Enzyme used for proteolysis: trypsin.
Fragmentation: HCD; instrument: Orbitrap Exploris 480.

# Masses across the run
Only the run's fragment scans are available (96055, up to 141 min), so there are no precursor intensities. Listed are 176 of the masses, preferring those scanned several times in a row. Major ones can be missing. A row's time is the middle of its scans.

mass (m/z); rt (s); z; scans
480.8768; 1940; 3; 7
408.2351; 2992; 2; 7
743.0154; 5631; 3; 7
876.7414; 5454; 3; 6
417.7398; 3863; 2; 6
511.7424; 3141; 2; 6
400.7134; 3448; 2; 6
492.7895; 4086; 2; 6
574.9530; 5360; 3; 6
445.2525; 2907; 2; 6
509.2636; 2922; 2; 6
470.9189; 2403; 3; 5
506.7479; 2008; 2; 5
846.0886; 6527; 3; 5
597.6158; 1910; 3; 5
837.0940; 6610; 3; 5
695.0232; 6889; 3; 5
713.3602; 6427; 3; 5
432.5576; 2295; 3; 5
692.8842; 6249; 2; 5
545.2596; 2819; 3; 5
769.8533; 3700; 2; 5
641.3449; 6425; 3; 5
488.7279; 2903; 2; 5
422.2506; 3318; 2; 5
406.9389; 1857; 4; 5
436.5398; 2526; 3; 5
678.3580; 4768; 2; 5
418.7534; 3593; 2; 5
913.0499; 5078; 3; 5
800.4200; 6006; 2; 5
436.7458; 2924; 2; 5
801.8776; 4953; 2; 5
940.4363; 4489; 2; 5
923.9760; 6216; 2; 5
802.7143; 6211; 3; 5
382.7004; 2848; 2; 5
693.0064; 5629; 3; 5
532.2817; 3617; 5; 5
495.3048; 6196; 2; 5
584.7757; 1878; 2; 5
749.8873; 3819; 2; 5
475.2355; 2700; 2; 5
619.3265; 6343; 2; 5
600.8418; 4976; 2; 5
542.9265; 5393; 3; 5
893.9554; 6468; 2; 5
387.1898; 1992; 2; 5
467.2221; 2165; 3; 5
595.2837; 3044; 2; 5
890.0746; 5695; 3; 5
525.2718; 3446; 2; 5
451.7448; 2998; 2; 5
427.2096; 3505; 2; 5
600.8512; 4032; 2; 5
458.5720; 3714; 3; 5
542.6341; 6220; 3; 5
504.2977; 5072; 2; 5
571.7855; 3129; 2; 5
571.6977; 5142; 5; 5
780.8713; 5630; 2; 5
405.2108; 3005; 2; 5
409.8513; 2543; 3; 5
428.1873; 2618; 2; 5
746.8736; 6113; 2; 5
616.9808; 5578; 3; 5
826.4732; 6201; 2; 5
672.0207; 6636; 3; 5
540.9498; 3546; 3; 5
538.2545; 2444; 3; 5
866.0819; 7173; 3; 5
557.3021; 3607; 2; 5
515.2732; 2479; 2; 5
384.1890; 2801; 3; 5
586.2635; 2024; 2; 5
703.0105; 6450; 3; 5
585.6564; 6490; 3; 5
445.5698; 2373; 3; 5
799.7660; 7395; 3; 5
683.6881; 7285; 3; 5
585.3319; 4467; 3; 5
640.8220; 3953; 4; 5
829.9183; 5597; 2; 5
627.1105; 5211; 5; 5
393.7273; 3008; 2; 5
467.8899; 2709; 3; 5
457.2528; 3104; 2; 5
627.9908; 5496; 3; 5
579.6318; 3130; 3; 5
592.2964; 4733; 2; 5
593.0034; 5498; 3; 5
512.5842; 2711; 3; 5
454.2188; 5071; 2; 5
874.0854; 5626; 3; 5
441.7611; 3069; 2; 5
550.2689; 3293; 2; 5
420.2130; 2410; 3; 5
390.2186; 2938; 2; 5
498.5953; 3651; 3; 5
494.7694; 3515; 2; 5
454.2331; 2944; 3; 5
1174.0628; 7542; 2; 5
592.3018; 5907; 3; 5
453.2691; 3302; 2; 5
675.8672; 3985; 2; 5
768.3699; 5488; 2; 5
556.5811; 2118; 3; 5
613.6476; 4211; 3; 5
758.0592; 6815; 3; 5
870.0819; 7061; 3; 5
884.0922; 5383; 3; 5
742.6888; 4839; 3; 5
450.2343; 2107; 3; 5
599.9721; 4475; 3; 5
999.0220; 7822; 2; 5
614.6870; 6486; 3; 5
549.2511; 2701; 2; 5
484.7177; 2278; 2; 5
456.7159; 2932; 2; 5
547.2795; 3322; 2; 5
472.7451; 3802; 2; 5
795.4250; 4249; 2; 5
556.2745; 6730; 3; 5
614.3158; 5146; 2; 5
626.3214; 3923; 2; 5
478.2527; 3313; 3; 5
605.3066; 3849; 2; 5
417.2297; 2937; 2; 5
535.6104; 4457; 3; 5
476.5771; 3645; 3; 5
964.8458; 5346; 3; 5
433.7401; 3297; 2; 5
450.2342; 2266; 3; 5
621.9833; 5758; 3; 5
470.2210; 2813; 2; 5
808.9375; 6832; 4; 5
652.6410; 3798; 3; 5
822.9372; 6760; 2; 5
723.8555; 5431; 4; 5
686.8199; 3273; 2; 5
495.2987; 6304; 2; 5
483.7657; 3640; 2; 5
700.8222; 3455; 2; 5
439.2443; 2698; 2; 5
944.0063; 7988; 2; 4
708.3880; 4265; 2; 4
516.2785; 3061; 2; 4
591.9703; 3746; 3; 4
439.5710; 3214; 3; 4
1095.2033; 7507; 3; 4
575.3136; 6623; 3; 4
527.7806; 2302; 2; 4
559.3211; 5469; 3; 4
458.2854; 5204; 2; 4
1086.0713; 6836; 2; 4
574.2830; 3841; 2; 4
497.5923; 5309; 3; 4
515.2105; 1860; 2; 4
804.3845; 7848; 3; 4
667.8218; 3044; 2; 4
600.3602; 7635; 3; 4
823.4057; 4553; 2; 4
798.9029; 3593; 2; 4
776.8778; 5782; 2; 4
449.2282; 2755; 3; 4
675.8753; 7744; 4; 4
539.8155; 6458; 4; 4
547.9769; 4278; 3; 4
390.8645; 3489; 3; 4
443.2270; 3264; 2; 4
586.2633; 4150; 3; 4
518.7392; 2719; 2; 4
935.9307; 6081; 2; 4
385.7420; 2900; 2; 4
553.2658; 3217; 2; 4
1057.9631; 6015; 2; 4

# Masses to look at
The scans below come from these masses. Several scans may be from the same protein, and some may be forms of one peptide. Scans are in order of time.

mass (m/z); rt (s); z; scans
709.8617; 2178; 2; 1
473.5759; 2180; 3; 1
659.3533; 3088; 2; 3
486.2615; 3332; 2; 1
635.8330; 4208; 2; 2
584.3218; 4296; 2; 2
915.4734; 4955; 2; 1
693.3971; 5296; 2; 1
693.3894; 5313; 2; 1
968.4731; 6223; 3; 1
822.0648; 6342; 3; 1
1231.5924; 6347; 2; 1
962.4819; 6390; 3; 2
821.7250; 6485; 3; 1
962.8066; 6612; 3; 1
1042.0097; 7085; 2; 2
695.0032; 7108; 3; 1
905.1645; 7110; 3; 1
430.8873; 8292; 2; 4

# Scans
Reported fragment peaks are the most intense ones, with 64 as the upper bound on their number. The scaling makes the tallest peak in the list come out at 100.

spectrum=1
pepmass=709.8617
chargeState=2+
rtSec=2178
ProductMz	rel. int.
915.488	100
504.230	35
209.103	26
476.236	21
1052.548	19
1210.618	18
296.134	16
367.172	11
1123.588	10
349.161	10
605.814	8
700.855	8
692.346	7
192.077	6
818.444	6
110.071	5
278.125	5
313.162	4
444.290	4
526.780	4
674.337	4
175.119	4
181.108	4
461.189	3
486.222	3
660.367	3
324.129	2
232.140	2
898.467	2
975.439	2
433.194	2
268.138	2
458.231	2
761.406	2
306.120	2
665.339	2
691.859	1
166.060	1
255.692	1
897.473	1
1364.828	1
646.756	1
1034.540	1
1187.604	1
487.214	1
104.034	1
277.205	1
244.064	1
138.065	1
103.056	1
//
Assignments: imm. H (110.071), y1 (175.119), a2 (181.108), b2 (209.103), y2 (232.140), a3 (268.138), b3-H2O (278.125), b3 (296.134), b4-H2O (349.161), b4 (367.172), int HSAH (433.194), y4 (444.290), a5 (476.236), b5-H2O (486.222), b5 (504.230), y10++ (526.780), y12++ (605.814), y6 (660.367), y13-H2O++ (665.339), y13++ (674.337), precursor-H2O++ (700.855), y7 (761.406), y8 (818.444), y9-H2O (897.473), y9-NH3 (898.467), y9 (915.488), b10 (975.439), y10-H2O (1034.540), y10 (1052.548), y11 (1123.588), y12 (1210.618)
Candidate sequences:
1) AHSAHPGTSELVGR	secure
Source protein: Aldehyde dehydrogenase (aldH, Q1MGX9, Rhizobium johnstonii)

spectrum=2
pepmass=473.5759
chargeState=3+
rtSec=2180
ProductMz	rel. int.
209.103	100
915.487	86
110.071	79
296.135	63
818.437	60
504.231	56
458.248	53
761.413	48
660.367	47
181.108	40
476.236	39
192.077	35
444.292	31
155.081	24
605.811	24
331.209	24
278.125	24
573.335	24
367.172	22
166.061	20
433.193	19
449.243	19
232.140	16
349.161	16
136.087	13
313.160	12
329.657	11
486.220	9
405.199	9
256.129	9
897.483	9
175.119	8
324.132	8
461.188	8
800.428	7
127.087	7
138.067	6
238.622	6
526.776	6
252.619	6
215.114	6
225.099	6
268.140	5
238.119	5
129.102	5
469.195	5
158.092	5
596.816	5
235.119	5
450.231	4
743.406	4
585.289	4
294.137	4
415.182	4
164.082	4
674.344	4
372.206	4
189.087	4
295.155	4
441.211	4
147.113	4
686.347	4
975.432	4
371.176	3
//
The same neutral mass as scan 1, at another charge and at about the same time. Shared peaks include scan 1's y4, y6, y7, y8, y9, y10++, y12++ and y13++.
Assignments: imm. H (110.071), int PG-CO (127.087), int PG (155.081), y1-NH3 (158.092), y1 (175.119), a2 (181.108), int TS (189.087), b2 (209.103), y2-NH3 (215.114), int HS (225.099), y2 (232.140), int HP (235.119), int PGT-H2O (238.119), b5++ (252.619), int PGT (256.129), a3 (268.140), b3-H2O (278.125), b3 (296.135), b7++ (329.657), y3 (331.209), b4-H2O (349.161), b4 (367.172), b8-H2O++ (371.176), y7-H2O++ (372.206), int HSAH (433.193), y4 (444.292), y9-H2O++ (449.243), y9++ (458.248), a5 (476.236), b5-H2O (486.220), b5 (504.231), y10++ (526.776), y5 (573.335), b12-H2O++ (585.289), y12++ (605.811), y6 (660.367), y13++ (674.344), y7-H2O (743.406), y7 (761.413), y8-H2O (800.428), y8 (818.437), y9-H2O (897.483), y9 (915.487), b10 (975.432)
Candidate sequences:
1) AHSAHPGTSELVGR	secure
Source protein: Aldehyde dehydrogenase (aldH, Q1MGX9, Rhizobium johnstonii)

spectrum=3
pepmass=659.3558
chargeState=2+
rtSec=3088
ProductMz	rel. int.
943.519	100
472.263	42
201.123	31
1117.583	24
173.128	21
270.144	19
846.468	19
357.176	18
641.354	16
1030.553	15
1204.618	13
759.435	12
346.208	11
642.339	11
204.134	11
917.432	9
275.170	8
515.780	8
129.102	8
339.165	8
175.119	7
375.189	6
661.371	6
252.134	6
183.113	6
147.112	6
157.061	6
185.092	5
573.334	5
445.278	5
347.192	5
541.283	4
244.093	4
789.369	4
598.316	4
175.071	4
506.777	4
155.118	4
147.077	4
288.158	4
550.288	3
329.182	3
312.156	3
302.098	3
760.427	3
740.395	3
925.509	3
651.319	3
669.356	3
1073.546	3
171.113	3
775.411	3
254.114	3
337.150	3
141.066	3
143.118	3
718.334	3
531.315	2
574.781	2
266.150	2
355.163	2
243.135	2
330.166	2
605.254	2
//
Assignments: y1-H2O (129.102), int VA-CO (143.118), int SS-CO (147.077), y1 (147.112), int SS-H2O (157.061), int VA (171.113), a2 (173.128), int SS (175.071), b2-H2O (183.113), int SP (185.092), b2 (201.123), y2 (204.134), b3-H2O (270.144), y3 (275.170), b3 (288.158), y4-NH3 (329.182), y4 (346.208), a4 (347.192), b4-H2O (357.176), b4 (375.189), y5 (445.278), y10++ (472.263), y11-H2O++ (506.777), y11++ (515.780), y12-H2O++ (550.288), y6 (573.334), int PSVSQV (598.316), y8 (759.435), y9 (846.468), y10-H2O (925.509), y10 (943.519), y11 (1030.553), y12 (1117.583), y13 (1204.618)
Candidate sequences:
1) LSSSPSVSQVAAGK	secure
Source protein: Aldehyde dehydrogenase (aldH, Q1MGX9, Rhizobium johnstonii)
Likely also present: EDGVGAAIDDNNK (2+), giving b3 (302.098), y5 (605.254), y6 (718.334), y7 (789.369), y9 (917.432)

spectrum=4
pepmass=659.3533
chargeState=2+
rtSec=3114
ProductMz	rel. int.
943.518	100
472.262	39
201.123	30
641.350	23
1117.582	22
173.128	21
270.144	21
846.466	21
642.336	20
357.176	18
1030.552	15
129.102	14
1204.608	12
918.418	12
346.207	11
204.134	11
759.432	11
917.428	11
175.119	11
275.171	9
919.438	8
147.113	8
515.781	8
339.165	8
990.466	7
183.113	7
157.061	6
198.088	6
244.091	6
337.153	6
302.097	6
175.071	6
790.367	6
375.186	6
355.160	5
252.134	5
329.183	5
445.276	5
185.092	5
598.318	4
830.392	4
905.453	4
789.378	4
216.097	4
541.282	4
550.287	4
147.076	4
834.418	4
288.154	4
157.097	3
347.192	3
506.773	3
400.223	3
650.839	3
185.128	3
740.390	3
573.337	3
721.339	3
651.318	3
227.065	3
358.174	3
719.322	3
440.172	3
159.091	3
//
The same precursor as scan 3 and at about the same time. Recurring here: scan 3's y8, y9, y10, y10++, y11, y11++, y12 and y13.
Assignments: y1-H2O (129.102), int SS-CO (147.076), y1 (147.113), int SS-H2O (157.061), int SP-CO (157.097), a2 (173.128), int SS (175.071), b2-H2O (183.113), int SP (185.092), int SQ-H2O (198.088), b2 (201.123), y2 (204.134), int SQ (216.097), b3-H2O (270.144), y3 (275.171), b3 (288.154), y4-NH3 (329.183), y4 (346.207), a4 (347.192), b4-H2O (357.176), b4 (375.186), y5 (445.276), y10++ (472.262), y11-H2O++ (506.773), y11++ (515.781), y12-H2O++ (550.287), y6 (573.337), int PSVSQV (598.318), precursor-NH3++ (650.839), y8 (759.432), y9 (846.466), y10 (943.518), y11 (1030.552), y12 (1117.582), y13 (1204.608)
Candidate sequences:
1) LSSSPSVSQVAAGK	secure
Source protein: Aldehyde dehydrogenase (aldH, Q1MGX9, Rhizobium johnstonii)

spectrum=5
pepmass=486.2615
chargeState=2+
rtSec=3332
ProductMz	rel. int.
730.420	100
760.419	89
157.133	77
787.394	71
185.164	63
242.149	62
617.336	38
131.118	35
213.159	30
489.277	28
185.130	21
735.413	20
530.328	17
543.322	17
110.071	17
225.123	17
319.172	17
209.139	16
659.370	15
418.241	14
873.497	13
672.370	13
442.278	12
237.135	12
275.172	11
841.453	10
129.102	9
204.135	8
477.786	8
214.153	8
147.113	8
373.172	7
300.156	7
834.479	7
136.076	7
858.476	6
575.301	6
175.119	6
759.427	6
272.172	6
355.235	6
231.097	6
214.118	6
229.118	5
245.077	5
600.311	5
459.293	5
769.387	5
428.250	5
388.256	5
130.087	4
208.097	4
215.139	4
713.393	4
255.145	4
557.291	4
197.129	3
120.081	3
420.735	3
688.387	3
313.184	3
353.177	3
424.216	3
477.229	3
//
Assignments: a2 (157.133), y1 (175.119), b2 (185.130), y2-NH3 (255.145), y2 (272.172), b3 (300.156), y4 (442.278), y5 (543.322), y6 (672.370), y7-H2O (769.387), y7 (787.394)
Candidate sequences:
1) AIDETGLPR	probable
Source protein: Aldehyde dehydrogenase (aldH, Q1MGX9, Rhizobium johnstonii)
Likely also present: VLTEAAIAGK (2+), giving y1 (147.113), y2 (204.135), b2 (213.159), y3 (275.172), y4 (388.256), y5 (459.293), y6 (530.328), y7 (659.370), y8 (760.419)

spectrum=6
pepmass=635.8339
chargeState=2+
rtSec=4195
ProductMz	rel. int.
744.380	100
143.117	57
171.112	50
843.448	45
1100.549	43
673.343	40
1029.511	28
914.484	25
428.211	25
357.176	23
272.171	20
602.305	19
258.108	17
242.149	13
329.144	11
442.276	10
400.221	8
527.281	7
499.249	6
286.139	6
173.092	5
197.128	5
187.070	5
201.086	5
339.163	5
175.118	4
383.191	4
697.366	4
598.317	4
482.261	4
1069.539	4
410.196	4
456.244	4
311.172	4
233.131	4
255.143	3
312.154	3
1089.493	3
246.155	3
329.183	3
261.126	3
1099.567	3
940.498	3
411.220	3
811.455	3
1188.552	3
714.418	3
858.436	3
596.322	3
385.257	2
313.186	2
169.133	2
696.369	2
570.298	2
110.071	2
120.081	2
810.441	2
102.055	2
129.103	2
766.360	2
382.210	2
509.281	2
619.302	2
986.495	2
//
Assignments: a2 (143.117), b2 (171.112), y1 (175.118), int AD (187.070), b3 (242.149), y2-NH3 (255.143), int ADA (258.108), y2 (272.171), int VAD (286.139), int AVAA (313.186), a4 (329.183), b4-H2O (339.163), b4 (357.176), y3 (385.257), a5 (400.221), b5 (428.211), y4 (442.276), b6 (527.281), b7 (598.317), y5 (602.305), y6 (673.343), y7 (744.380), y8 (843.448), y9 (914.484), y10 (1029.511), y11 (1100.549)
Candidate sequences:
1) AVADAVAAC(+57.02)GLPR	secure
Source protein: Aldehyde dehydrogenase (aldH, Q1MGX9, Rhizobium johnstonii)

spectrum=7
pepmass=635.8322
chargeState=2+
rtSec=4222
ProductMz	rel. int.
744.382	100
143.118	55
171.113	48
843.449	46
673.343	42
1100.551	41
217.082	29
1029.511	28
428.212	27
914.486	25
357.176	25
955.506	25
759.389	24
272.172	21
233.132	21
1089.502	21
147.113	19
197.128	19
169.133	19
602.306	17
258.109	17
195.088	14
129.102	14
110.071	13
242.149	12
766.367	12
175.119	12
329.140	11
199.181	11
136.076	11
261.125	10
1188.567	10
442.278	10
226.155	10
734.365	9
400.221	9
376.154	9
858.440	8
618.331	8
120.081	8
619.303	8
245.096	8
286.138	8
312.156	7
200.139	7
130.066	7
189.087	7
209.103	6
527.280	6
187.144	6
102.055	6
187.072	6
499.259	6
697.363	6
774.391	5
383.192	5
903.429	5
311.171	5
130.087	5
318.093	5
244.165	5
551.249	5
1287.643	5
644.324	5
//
Same precursor as scan 6 and at about the same time. The peaks in common include scan 6's y4, y5, y6, y7, y8, y9, y10 and y11.
Assignments: a2 (143.118), b2 (171.113), y1 (175.119), int AD (187.072), b3 (242.149), int ADA (258.109), y2 (272.172), int VAD (286.138), b4 (357.176), a5 (400.221), b5 (428.212), y4 (442.278), b6 (527.280), y5 (602.306), y6 (673.343), y7 (744.382), y8 (843.449), y9 (914.486), y10 (1029.511), y11 (1100.551)
Candidate sequences:
1) AVADAVAAC(+57.02)GLPR	secure
Source protein: Aldehyde dehydrogenase (aldH, Q1MGX9, Rhizobium johnstonii)
Likely also present: M(+15.99)LDPM(+15.99)VVGEEHYEVAR (3+), giving b2 (261.125), b3 (376.154), y6 (774.391), y7 (903.429), y10 (1188.567)

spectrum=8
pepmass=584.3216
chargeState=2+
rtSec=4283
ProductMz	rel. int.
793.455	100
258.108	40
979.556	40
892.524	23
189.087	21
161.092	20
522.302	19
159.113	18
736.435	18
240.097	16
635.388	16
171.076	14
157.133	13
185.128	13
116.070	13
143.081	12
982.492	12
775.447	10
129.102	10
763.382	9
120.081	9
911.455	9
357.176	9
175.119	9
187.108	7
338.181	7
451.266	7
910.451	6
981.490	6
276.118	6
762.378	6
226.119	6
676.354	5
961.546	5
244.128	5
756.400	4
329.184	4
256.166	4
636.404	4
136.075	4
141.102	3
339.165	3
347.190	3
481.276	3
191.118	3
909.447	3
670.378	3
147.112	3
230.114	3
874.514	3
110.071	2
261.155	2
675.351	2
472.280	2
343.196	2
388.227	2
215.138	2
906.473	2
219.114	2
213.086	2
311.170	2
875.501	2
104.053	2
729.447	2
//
Assignments: imm. Y (136.075), int LA-CO (157.133), int SV-CO (159.113), a2 (161.092), b2-H2O (171.076), y1 (175.119), int LA (185.128), int SV (187.108), b2 (189.087), int TL (215.138), int SVG-H2O (226.119), int SVG (244.128), b3-H2O (258.108), b3 (276.118), y2 (338.181), int GTLA (343.196), b4-H2O (357.176), y7-H2O++ (388.227), y3 (451.266), y9-H2O++ (481.276), y4 (522.302), y5 (635.388), y6 (736.435), y7-H2O (775.447), y7 (793.455), y8-H2O (874.514), y8-NH3 (875.501), y8 (892.524), y9-H2O (961.546), y9 (979.556)
Candidate sequences:
1) STSVGTLAIYR	secure
Source protein: Aldehyde dehydrogenase (aldH, Q1MGX9, Rhizobium johnstonii)

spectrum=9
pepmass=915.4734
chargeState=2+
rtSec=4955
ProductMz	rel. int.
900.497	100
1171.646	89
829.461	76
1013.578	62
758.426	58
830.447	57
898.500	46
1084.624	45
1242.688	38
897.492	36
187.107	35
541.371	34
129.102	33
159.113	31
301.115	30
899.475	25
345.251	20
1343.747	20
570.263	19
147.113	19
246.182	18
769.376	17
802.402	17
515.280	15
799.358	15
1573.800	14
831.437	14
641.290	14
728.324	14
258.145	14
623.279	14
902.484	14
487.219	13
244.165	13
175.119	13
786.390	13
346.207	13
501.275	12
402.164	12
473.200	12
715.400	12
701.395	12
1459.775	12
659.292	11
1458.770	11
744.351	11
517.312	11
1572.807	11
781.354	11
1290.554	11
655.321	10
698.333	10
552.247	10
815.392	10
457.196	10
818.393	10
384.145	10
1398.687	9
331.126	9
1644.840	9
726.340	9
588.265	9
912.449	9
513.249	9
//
Assignments: y1-H2O (129.102), y1 (147.113), a2 (159.113), b2 (187.107), y2 (246.182), b3 (258.145), int AGGD (301.115), int GGDT (331.126), y3 (345.251), b6 (487.219), y5 (541.371), b7-H2O (570.263), b7 (588.265), b8-H2O (641.290), b8 (659.292), y6 (701.395), b9-H2O (728.324), y7 (758.426), b10-H2O (799.358), y8 (829.461), y9 (900.497), b11-H2O (912.449), y10 (1013.578), y11 (1084.624), y12 (1171.646), y13 (1242.688), y14 (1343.747), y15 (1458.770), y15 M+1 (1459.775), y17 (1572.807), y17 M+1 (1573.800)
Candidate sequences:
1) SVAGGDTASALAAGC(+57.02)PVVVK	secure
Source protein: Aldehyde dehydrogenase (aldH, Q1MGX9, Rhizobium johnstonii)

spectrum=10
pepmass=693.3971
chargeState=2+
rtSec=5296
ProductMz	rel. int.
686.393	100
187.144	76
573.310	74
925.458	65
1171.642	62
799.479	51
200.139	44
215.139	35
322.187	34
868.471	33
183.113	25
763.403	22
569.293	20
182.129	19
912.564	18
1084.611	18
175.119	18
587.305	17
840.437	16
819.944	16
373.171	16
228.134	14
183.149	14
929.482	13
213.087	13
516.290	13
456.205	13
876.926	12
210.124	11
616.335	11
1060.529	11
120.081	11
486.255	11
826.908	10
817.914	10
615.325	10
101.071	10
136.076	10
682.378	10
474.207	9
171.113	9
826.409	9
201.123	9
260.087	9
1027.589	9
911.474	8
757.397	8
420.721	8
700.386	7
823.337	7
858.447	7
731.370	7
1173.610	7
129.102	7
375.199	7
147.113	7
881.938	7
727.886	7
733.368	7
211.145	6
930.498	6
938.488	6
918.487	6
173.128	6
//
Assignments: int IG (171.113), int LS-CO (173.128), y1 (175.119), int LS-H2O (183.113), a2 (187.144), int LS (201.123), b2 (215.139), int IGG (228.134), int SGD (260.087), int LSGD (373.171), b5-H2O (456.205), y5 (516.290), b6-H2O (569.293), y6 (573.310), b6 (587.305), b7-H2O (682.378), y7 (686.393), b7 (700.386), y8 (799.479), y9 (912.564), y10 (1027.589), y11 (1084.611), y12 (1171.642)
Candidate sequences:
1) TLSGDLIIGGANVR	favoured
2) TLSGDLLIGGANVR	outside chance
Source protein: Aldehyde dehydrogenase (aldH, Q1MGX9, Rhizobium johnstonii)

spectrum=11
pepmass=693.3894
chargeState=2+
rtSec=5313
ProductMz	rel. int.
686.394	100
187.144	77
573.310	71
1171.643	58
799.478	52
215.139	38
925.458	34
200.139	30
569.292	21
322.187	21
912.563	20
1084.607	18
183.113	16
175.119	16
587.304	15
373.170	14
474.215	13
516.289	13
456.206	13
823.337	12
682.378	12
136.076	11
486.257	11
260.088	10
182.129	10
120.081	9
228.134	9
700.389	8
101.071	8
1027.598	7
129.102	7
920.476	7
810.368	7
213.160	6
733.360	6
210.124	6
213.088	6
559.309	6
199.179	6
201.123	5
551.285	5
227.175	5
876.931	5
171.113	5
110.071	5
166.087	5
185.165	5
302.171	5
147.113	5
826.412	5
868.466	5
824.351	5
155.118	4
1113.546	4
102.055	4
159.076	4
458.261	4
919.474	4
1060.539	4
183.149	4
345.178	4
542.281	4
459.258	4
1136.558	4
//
Assignments: int IG (171.113), y1 (175.119), int LS-H2O (183.113), a2 (187.144), int LI-CO (199.179), int LS (201.123), b2 (215.139), int LI (227.175), int IGG (228.134), int SGD (260.088), b3 (302.171), int LSGD (373.170), b5-H2O (456.206), b5 (474.215), y5 (516.289), a6 (559.309), b6-H2O (569.292), y6 (573.310), b6 (587.304), b7-H2O (682.378), y7 (686.394), b7 (700.389), y8 (799.478), y9 (912.563), y10 (1027.598), y11 (1084.607), y12 (1171.643)
Candidate sequences:
1) TLSGDLIIGGANVR	favoured
2) TLSGDLLIGGANVR	outside chance
Source protein: Aldehyde dehydrogenase (aldH, Q1MGX9, Rhizobium johnstonii)

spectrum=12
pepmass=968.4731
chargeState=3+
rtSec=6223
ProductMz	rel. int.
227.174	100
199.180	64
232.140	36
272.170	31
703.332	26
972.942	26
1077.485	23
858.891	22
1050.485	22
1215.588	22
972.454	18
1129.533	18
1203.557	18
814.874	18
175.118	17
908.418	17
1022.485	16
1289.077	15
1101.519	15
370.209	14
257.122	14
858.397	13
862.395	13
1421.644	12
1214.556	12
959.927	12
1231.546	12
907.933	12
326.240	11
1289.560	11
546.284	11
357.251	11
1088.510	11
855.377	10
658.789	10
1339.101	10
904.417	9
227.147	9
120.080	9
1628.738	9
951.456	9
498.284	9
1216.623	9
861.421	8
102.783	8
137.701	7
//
Assignments: imm. F (120.080), y1 (175.118), a2 (199.180), b2 (227.174), y2 (232.140), b3 (326.240), b5 (498.284), y7 (703.332), y16++ (814.874), y17++ (858.397), y18++ (907.933), y19++ (972.454), y21++ (1050.485), y11 (1077.485), y23++ (1129.533), y12 (1214.556), y25++ (1231.546), y26++ (1289.077), y16 (1628.738)
Candidate sequences:
1) LLVN(+0.98)GFGTGVEVSPAM(+15.99)VHGGPYPATSDGR at M+1	probable
Source protein: Aldehyde dehydrogenase (aldH, Q1MGX9, Rhizobium johnstonii)

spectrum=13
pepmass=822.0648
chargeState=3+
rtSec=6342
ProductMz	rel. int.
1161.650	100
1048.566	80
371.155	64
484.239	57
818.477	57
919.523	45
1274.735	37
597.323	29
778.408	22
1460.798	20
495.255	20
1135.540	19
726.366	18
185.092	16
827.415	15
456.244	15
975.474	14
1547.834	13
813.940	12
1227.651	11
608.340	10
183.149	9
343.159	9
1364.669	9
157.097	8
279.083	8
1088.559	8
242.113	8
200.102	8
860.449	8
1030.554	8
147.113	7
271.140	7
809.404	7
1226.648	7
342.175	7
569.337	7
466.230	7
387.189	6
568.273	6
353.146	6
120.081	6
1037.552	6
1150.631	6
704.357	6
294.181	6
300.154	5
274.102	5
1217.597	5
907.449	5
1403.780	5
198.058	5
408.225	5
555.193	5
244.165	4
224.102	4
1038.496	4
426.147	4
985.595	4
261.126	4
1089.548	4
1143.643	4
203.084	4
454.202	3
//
Assignments: imm. F (120.081), y1 (147.113), b3 (200.102), b4 (271.140), b5 (342.175), y11++ (568.273), y8 (778.408), y9 (907.449), y10 (1038.496), y11 (1135.540)
Candidate sequences:
1) GAAAAFSAINPANGNPMEPSFAGATK at M+2	favoured
2) GAAAAFSAINPAN(+0.98)GNPMEPSFAGATK at M+1	outside chance
Source protein: Aldehyde dehydrogenase (aldH, Q1MGX9, Rhizobium johnstonii), if the peptide is right

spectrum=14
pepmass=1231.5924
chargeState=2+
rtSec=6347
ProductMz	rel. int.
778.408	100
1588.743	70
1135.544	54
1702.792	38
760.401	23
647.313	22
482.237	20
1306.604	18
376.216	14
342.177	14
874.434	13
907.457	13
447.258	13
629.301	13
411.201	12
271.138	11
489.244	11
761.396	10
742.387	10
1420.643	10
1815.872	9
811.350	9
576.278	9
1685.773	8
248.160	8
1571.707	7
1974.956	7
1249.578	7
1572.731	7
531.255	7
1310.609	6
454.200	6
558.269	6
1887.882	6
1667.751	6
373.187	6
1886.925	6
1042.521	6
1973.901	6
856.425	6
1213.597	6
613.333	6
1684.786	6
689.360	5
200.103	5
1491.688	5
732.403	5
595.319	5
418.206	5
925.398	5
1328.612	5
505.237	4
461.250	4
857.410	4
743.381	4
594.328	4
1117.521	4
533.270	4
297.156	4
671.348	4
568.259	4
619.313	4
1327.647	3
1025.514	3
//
Assignments: b3 (200.103), y2 (248.160), b4 (271.138), b5 (342.177), y4 (376.216), y5 (447.258), a6 (461.250), b6 (489.244), int PSFAGA (531.255), b7-H2O (558.269), b7 (576.278), y6 (594.328), b8-H2O (629.301), b8 (647.313), a9 (732.403), b9-H2O (742.387), b9 (760.401), y8-NH3 (761.396), y8 (778.408), b10-H2O (856.425), b10-NH3 (857.410), b10 (874.434), y9 (907.457), b12-NH3 (1025.514), b12 (1042.521), y11-H2O (1117.521), y11 (1135.544), b14 (1213.597), y12 (1249.578), y13 (1306.604), b15-NH3 (1310.609), b15 (1327.647), y14 (1420.643), y15 (1491.688), y16-NH3 (1571.707), y16 (1588.743), b18-NH3 (1667.751), b18 (1684.786), y17-NH3 (1685.773), y17 (1702.792), y18 (1815.872), y19 (1886.925), y20 (1973.901)
Candidate sequences:
1) GAAAAFSAINPANGNPMEPSFAGATK	secure
Source protein: Aldehyde dehydrogenase (aldH, Q1MGX9, Rhizobium johnstonii)

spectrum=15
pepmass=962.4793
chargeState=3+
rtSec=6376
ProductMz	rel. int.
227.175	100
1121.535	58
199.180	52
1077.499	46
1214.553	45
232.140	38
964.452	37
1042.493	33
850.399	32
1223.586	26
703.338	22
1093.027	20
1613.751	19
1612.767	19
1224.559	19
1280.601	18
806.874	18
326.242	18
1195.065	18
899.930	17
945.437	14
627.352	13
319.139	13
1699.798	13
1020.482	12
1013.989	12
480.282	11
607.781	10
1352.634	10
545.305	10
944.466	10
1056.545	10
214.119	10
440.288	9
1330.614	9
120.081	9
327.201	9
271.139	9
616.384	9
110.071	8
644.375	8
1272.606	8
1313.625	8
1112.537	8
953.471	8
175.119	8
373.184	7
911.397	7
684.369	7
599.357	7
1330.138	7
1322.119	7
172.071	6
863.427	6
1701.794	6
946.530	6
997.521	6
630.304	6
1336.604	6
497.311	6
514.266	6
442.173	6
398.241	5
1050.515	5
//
Assignments: imm. H (110.071), imm. F (120.081), int NG (172.071), y1 (175.119), a2 (199.180), int VN (214.119), b2 (227.175), y2 (232.140), int VNG (271.139), int NGF (319.139), b3 (326.242), int LVN (327.201), b4 (440.288), b5-NH3 (480.282), b5 (497.311), y12++ (607.781), a6 (616.384), b6-NH3 (627.352), b6 (644.375), b7-NH3 (684.369), y7 (703.338), y16++ (806.874), y17++ (850.399), y18++ (899.930), y9-H2O (945.437), b20-NH3++ (953.471), y19++ (964.452), y20++ (1013.989), y10 (1020.482), y21++ (1042.493), y11 (1077.499), y22++ (1093.027), y23-H2O++ (1112.537), y23++ (1121.535), y24++ (1195.065), y12 (1214.553), y25++ (1223.586), y26++ (1280.601), y13 (1313.625), y27++ (1330.138), y16 (1612.767), y17 (1699.798)
Candidate sequences:
1) LLVNGFGTGVEVSPAMVHGGPYPATSDGR	secure
Source protein: Aldehyde dehydrogenase (aldH, Q1MGX9, Rhizobium johnstonii)

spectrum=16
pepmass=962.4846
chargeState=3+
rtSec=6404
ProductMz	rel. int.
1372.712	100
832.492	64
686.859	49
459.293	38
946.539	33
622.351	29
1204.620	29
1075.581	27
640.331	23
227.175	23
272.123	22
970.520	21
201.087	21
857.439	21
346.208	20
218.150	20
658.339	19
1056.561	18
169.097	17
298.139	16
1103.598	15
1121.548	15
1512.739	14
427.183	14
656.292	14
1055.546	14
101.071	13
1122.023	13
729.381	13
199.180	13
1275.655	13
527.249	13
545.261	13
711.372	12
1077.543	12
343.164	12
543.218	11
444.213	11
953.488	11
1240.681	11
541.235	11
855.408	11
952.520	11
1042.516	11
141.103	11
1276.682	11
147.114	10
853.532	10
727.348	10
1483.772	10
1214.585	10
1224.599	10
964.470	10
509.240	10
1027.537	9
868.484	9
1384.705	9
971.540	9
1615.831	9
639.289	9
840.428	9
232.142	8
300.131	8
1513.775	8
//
Assignments: imm. Q (101.071), int PA-CO (141.103), y1 (147.114), int PA (169.097), b2 (201.087), y2 (218.150), b3 (272.123), int PAE (298.139), int GGNA (300.131), b4 (343.164), y3 (346.208), int PAEE (427.183), b5 (444.213), y4 (459.293), b6-H2O (527.249), b6 (545.261), y5 (622.351), b7-H2O (640.331), b7 (658.339), y12++ (686.859), b8-H2O (711.372), b8 (729.381), y7 (832.492), b9 (857.439), y8 (946.539), b10-H2O (952.520), b10-NH3 (953.488), b10 (970.520), b11 (1027.537), y9 (1075.581), y10 (1204.620), y11 (1275.655), y12 (1372.712), b16 (1512.739)
Candidate sequences:
1) AEAATTLAQLGGNADQPAEENPLYLQAK at M+1	probable

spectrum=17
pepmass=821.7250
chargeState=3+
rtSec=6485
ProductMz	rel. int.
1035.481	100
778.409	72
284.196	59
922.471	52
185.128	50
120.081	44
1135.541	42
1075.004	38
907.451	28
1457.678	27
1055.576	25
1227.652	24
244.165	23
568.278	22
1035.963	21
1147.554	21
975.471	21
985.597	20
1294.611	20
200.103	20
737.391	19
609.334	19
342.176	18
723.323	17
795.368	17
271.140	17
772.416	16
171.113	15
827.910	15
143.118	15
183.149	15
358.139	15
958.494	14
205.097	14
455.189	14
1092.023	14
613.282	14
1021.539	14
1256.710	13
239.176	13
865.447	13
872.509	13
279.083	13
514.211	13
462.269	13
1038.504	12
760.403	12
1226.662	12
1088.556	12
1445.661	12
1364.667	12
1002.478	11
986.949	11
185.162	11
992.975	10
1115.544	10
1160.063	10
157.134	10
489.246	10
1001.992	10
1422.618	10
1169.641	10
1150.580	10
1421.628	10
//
Relative to scan 14, the neutral mass is about 0.98 Da heavier. The peaks in common include that scan's b3, b4, b5, b6, b9, y8, y9 and y11. Moved by the same mass: scan 14's y14 to 1421.628.
Assignments: imm. F (120.081), b3 (200.103), b4 (271.140), b5 (342.176), int PAN(+0.98)GN (455.189), b6 (489.246), y11++ (568.278), b9 (760.403), y8 (778.409), y16++ (795.368), y9 (907.451), y11 (1135.541), y14 (1421.628)
Candidate sequences:
1) GAAAAFSAINPAN(+0.98)GNPMEPSFAGATK	favoured
2) GAAAAFSAINPANGN(+0.98)PMEPSFAGATK	outside chance
Source protein: Aldehyde dehydrogenase (aldH, Q1MGX9, Rhizobium johnstonii)

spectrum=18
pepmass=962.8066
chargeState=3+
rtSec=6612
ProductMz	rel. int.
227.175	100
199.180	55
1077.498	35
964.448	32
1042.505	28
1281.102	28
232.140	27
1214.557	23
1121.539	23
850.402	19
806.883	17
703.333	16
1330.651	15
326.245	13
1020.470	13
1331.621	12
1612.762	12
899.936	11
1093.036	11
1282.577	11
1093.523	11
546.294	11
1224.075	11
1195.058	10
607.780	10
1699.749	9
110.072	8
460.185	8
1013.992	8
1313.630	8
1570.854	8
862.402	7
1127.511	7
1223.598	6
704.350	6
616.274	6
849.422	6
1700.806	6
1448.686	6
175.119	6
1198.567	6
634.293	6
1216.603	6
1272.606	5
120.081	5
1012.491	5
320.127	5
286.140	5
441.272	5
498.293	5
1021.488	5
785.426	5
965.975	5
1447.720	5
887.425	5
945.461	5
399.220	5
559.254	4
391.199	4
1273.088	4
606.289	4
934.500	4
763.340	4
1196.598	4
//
Relative to scan 15, this peptide measures about 0.98 Da heavier. The peaks in common include scan 15's y18++, y19++, y20++, y21++, y22++, y23++, y24++ and y25++. Moved by the same mass, divided by the ion's charge: that scan's b4 to 441.272, b5 to 498.293, y26++ to 1281.102.
Assignments: imm. H (110.072), imm. F (120.081), y1 (175.119), a2 (199.180), b2 (227.175), y2 (232.140), int GVE (286.140), int N(+0.98)GF (320.127), b3 (326.245), b4 (441.272), b5 (498.293), y6 (606.289), y12++ (607.780), y7 (703.333), b8-H2O (785.426), y16++ (806.883), y17++ (850.402), y27+++ (887.425), y18++ (899.936), y9-H2O (945.461), y19++ (964.448), y20++ (1013.992), y10 (1020.470), y21++ (1042.505), y11 (1077.498), y22++ (1093.036), y23++ (1121.539), y24++ (1195.058), y12 (1214.557), y25++ (1223.598), y26++ (1281.102), y13 (1313.630), y16 (1612.762)
Candidate sequences:
1) LLVN(+0.98)GFGTGVEVSPAMVHGGPYPATSDGR	secure
Source protein: Aldehyde dehydrogenase (aldH, Q1MGX9, Rhizobium johnstonii)

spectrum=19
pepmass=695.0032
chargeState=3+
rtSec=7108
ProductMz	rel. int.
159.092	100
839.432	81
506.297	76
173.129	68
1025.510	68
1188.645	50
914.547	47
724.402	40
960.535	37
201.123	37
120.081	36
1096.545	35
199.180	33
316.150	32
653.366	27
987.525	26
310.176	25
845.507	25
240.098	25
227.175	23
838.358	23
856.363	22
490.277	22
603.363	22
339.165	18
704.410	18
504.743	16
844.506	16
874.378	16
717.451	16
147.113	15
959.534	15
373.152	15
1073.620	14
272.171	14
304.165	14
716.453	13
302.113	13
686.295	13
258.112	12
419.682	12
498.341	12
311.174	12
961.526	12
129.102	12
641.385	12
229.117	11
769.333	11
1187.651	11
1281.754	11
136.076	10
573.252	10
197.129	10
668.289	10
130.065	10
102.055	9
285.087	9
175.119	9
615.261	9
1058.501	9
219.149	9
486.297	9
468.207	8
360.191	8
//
Assignments: a1 (102.055), imm. F (120.081), y1-H2O (129.102), imm. Y (136.076), y1 (147.113), imm. W (159.092), int SL-CO (173.129), int PV (197.129), int SL (201.123), int VE (229.117), b2-H2O (240.098), b2 (258.112), int WD (302.113), y2 (310.176), b3-H2O (339.165), int PVY (360.191), int AWD (373.152), b4-H2O (468.207), y8-NH3++ (504.743), y4 (506.297), b5 (615.261), y5 (653.366), b6-H2O (668.289), b6 (686.295), y6 (724.402), b7-H2O (769.333), y7 (839.432), b8-H2O (856.363), b8 (874.378), y8 (1025.510), b10 (1058.501), y9 (1096.545)
Candidate sequences:
1) EQVEEATSLAWDAFPVYK	secure
Source protein: Aldehyde dehydrogenase (aldH, Q1MGX9, Rhizobium johnstonii)
Likely also present: IITSALPGSTTEPLTIPAFR (3+), giving y1 (175.119), b2 (227.175), y4 (490.277), y5 (603.363), y6 (704.410), y8 (914.547)

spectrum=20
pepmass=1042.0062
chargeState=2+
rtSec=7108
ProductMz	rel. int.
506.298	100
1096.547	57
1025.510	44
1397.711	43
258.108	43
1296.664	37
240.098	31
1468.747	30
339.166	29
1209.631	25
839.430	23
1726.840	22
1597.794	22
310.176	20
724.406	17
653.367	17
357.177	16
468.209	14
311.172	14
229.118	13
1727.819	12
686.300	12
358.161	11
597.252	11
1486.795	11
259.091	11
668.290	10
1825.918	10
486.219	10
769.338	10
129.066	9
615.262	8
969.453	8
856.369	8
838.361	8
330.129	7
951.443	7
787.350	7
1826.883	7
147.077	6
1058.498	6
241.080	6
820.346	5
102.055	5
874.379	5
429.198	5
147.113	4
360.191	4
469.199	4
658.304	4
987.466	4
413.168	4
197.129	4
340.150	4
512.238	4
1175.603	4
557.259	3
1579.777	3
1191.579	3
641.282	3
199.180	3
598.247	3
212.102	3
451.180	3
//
The same neutral mass as scan 19, in a different charge state and at about the same time. Recurring here: scan 19's y1, y2, y4, y5, y6, y7, y8 and y9.
Assignments: a1 (102.055), y1 (147.113), int PV (197.129), int VE (229.118), b2-H2O (240.098), b2-NH3 (241.080), b2 (258.108), int EE (259.091), y2 (310.176), int EEA (330.129), b3-H2O (339.166), b3-NH3 (340.150), b3 (357.177), int VEE (358.161), int PVY (360.191), int VEEA (429.198), b4-H2O (468.209), b4 (486.219), y4 (506.298), b5-H2O (597.252), b5 (615.262), y5 (653.367), a6 (658.304), b6-H2O (668.290), b6 (686.300), y6 (724.406), b7-H2O (769.338), b7 (787.350), y7 (839.430), b8-H2O (856.369), b8 (874.379), b9-H2O (969.453), b9 (987.466), y8 (1025.510), b10 (1058.498), y9 (1096.547), y10 (1209.631), y11 (1296.664), y12 (1397.711), y13 (1468.747), y14-H2O (1579.777), y14 (1597.794), y15 (1726.840), y16 (1825.918)
Candidate sequences:
1) EQVEEATSLAWDAFPVYK	secure
Source protein: Aldehyde dehydrogenase (aldH, Q1MGX9, Rhizobium johnstonii)

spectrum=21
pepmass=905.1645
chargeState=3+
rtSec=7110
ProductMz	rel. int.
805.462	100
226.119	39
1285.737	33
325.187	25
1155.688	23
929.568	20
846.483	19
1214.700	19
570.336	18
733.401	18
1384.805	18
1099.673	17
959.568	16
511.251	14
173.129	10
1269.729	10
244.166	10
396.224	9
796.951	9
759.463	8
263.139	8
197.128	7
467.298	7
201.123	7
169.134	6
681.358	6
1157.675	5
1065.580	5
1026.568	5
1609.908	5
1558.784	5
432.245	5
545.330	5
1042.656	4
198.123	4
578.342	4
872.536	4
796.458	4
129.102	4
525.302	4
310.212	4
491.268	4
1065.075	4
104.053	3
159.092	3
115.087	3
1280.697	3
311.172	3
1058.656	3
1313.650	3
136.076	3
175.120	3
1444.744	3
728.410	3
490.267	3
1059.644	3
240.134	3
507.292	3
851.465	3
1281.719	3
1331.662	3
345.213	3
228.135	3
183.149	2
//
Assignments: imm. M (104.053), imm. Y (136.076), y1 (175.120), b2-NH3 (240.134), int IPV (310.212), int NPV (311.172), int INP (325.187), int PNAL (396.224), b4 (467.298), y5 (570.336), y10++ (578.342), y6 (733.401), y7 (846.483), y8 (959.568), b9 (1026.568), y10 (1155.688), y11 (1269.729), b12-H2O (1313.650), b12 (1331.662), b13 (1444.744), b14 (1558.784)
Candidate sequences:
1) KQPIPVYAEMSSINPVILYPNALR	probable
Source protein: Aldehyde dehydrogenase (aldH, Q1MGX9, Rhizobium johnstonii)

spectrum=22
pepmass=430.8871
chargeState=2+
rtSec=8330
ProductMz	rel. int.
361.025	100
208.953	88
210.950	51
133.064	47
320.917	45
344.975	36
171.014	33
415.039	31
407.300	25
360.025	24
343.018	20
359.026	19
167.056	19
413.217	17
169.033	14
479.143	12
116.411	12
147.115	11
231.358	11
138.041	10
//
Assignments: no assignments
Candidate sequences: none found

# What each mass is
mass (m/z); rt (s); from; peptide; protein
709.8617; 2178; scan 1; AHSAHPGTSELVGR; aldH
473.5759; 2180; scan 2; AHSAHPGTSELVGR; aldH
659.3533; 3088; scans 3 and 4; LSSSPSVSQVAAGK; aldH
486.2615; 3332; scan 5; AIDETGLPR; aldH
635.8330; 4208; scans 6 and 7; AVADAVAAC(+57.02)GLPR; aldH
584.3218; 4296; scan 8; STSVGTLAIYR; aldH
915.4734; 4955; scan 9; SVAGGDTASALAAGC(+57.02)PVVVK; aldH
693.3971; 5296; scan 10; TLSGDLIIGGANVR (I or L uncertain); aldH
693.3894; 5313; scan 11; TLSGDLIIGGANVR (I or L uncertain); aldH
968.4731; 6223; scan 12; LLVN(+0.98)GFGTGVEVSPAM(+15.99)VHGGPYPATSDGR at M+1; aldH
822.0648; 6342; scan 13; GAAAAFSAINPANGNPMEPSFAGATK at M+2 (uncertain); aldH, if the peptide is right
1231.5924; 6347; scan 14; GAAAAFSAINPANGNPMEPSFAGATK; aldH
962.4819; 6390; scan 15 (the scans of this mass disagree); LLVNGFGTGVEVSPAMVHGGPYPATSDGR; aldH
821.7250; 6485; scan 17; GAAAAFSAINPAN(+0.98)GNPMEPSFAGATK (site uncertain); aldH
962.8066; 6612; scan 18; LLVN(+0.98)GFGTGVEVSPAMVHGGPYPATSDGR; aldH
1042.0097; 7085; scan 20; EQVEEATSLAWDAFPVYK; aldH
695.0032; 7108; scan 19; EQVEEATSLAWDAFPVYK; aldH
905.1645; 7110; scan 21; KQPIPVYAEMSSINPVILYPNALR; aldH
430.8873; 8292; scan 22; not assigned; -

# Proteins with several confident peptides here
- Scans 1, 2, 3, 4, 5, 6, 7, 8, 9, 10, 11, 12, 14, 15, 17, 18, 19, 20 and 21: 11 peptides of Aldehyde dehydrogenase (aldH, Q1MGX9, Rhizobium johnstonii). These scans cover residues 2-59, 88-96, 165-211, 257-280, 351-364 and 448-487 of its 509 residues. Scan 13 may belong here too.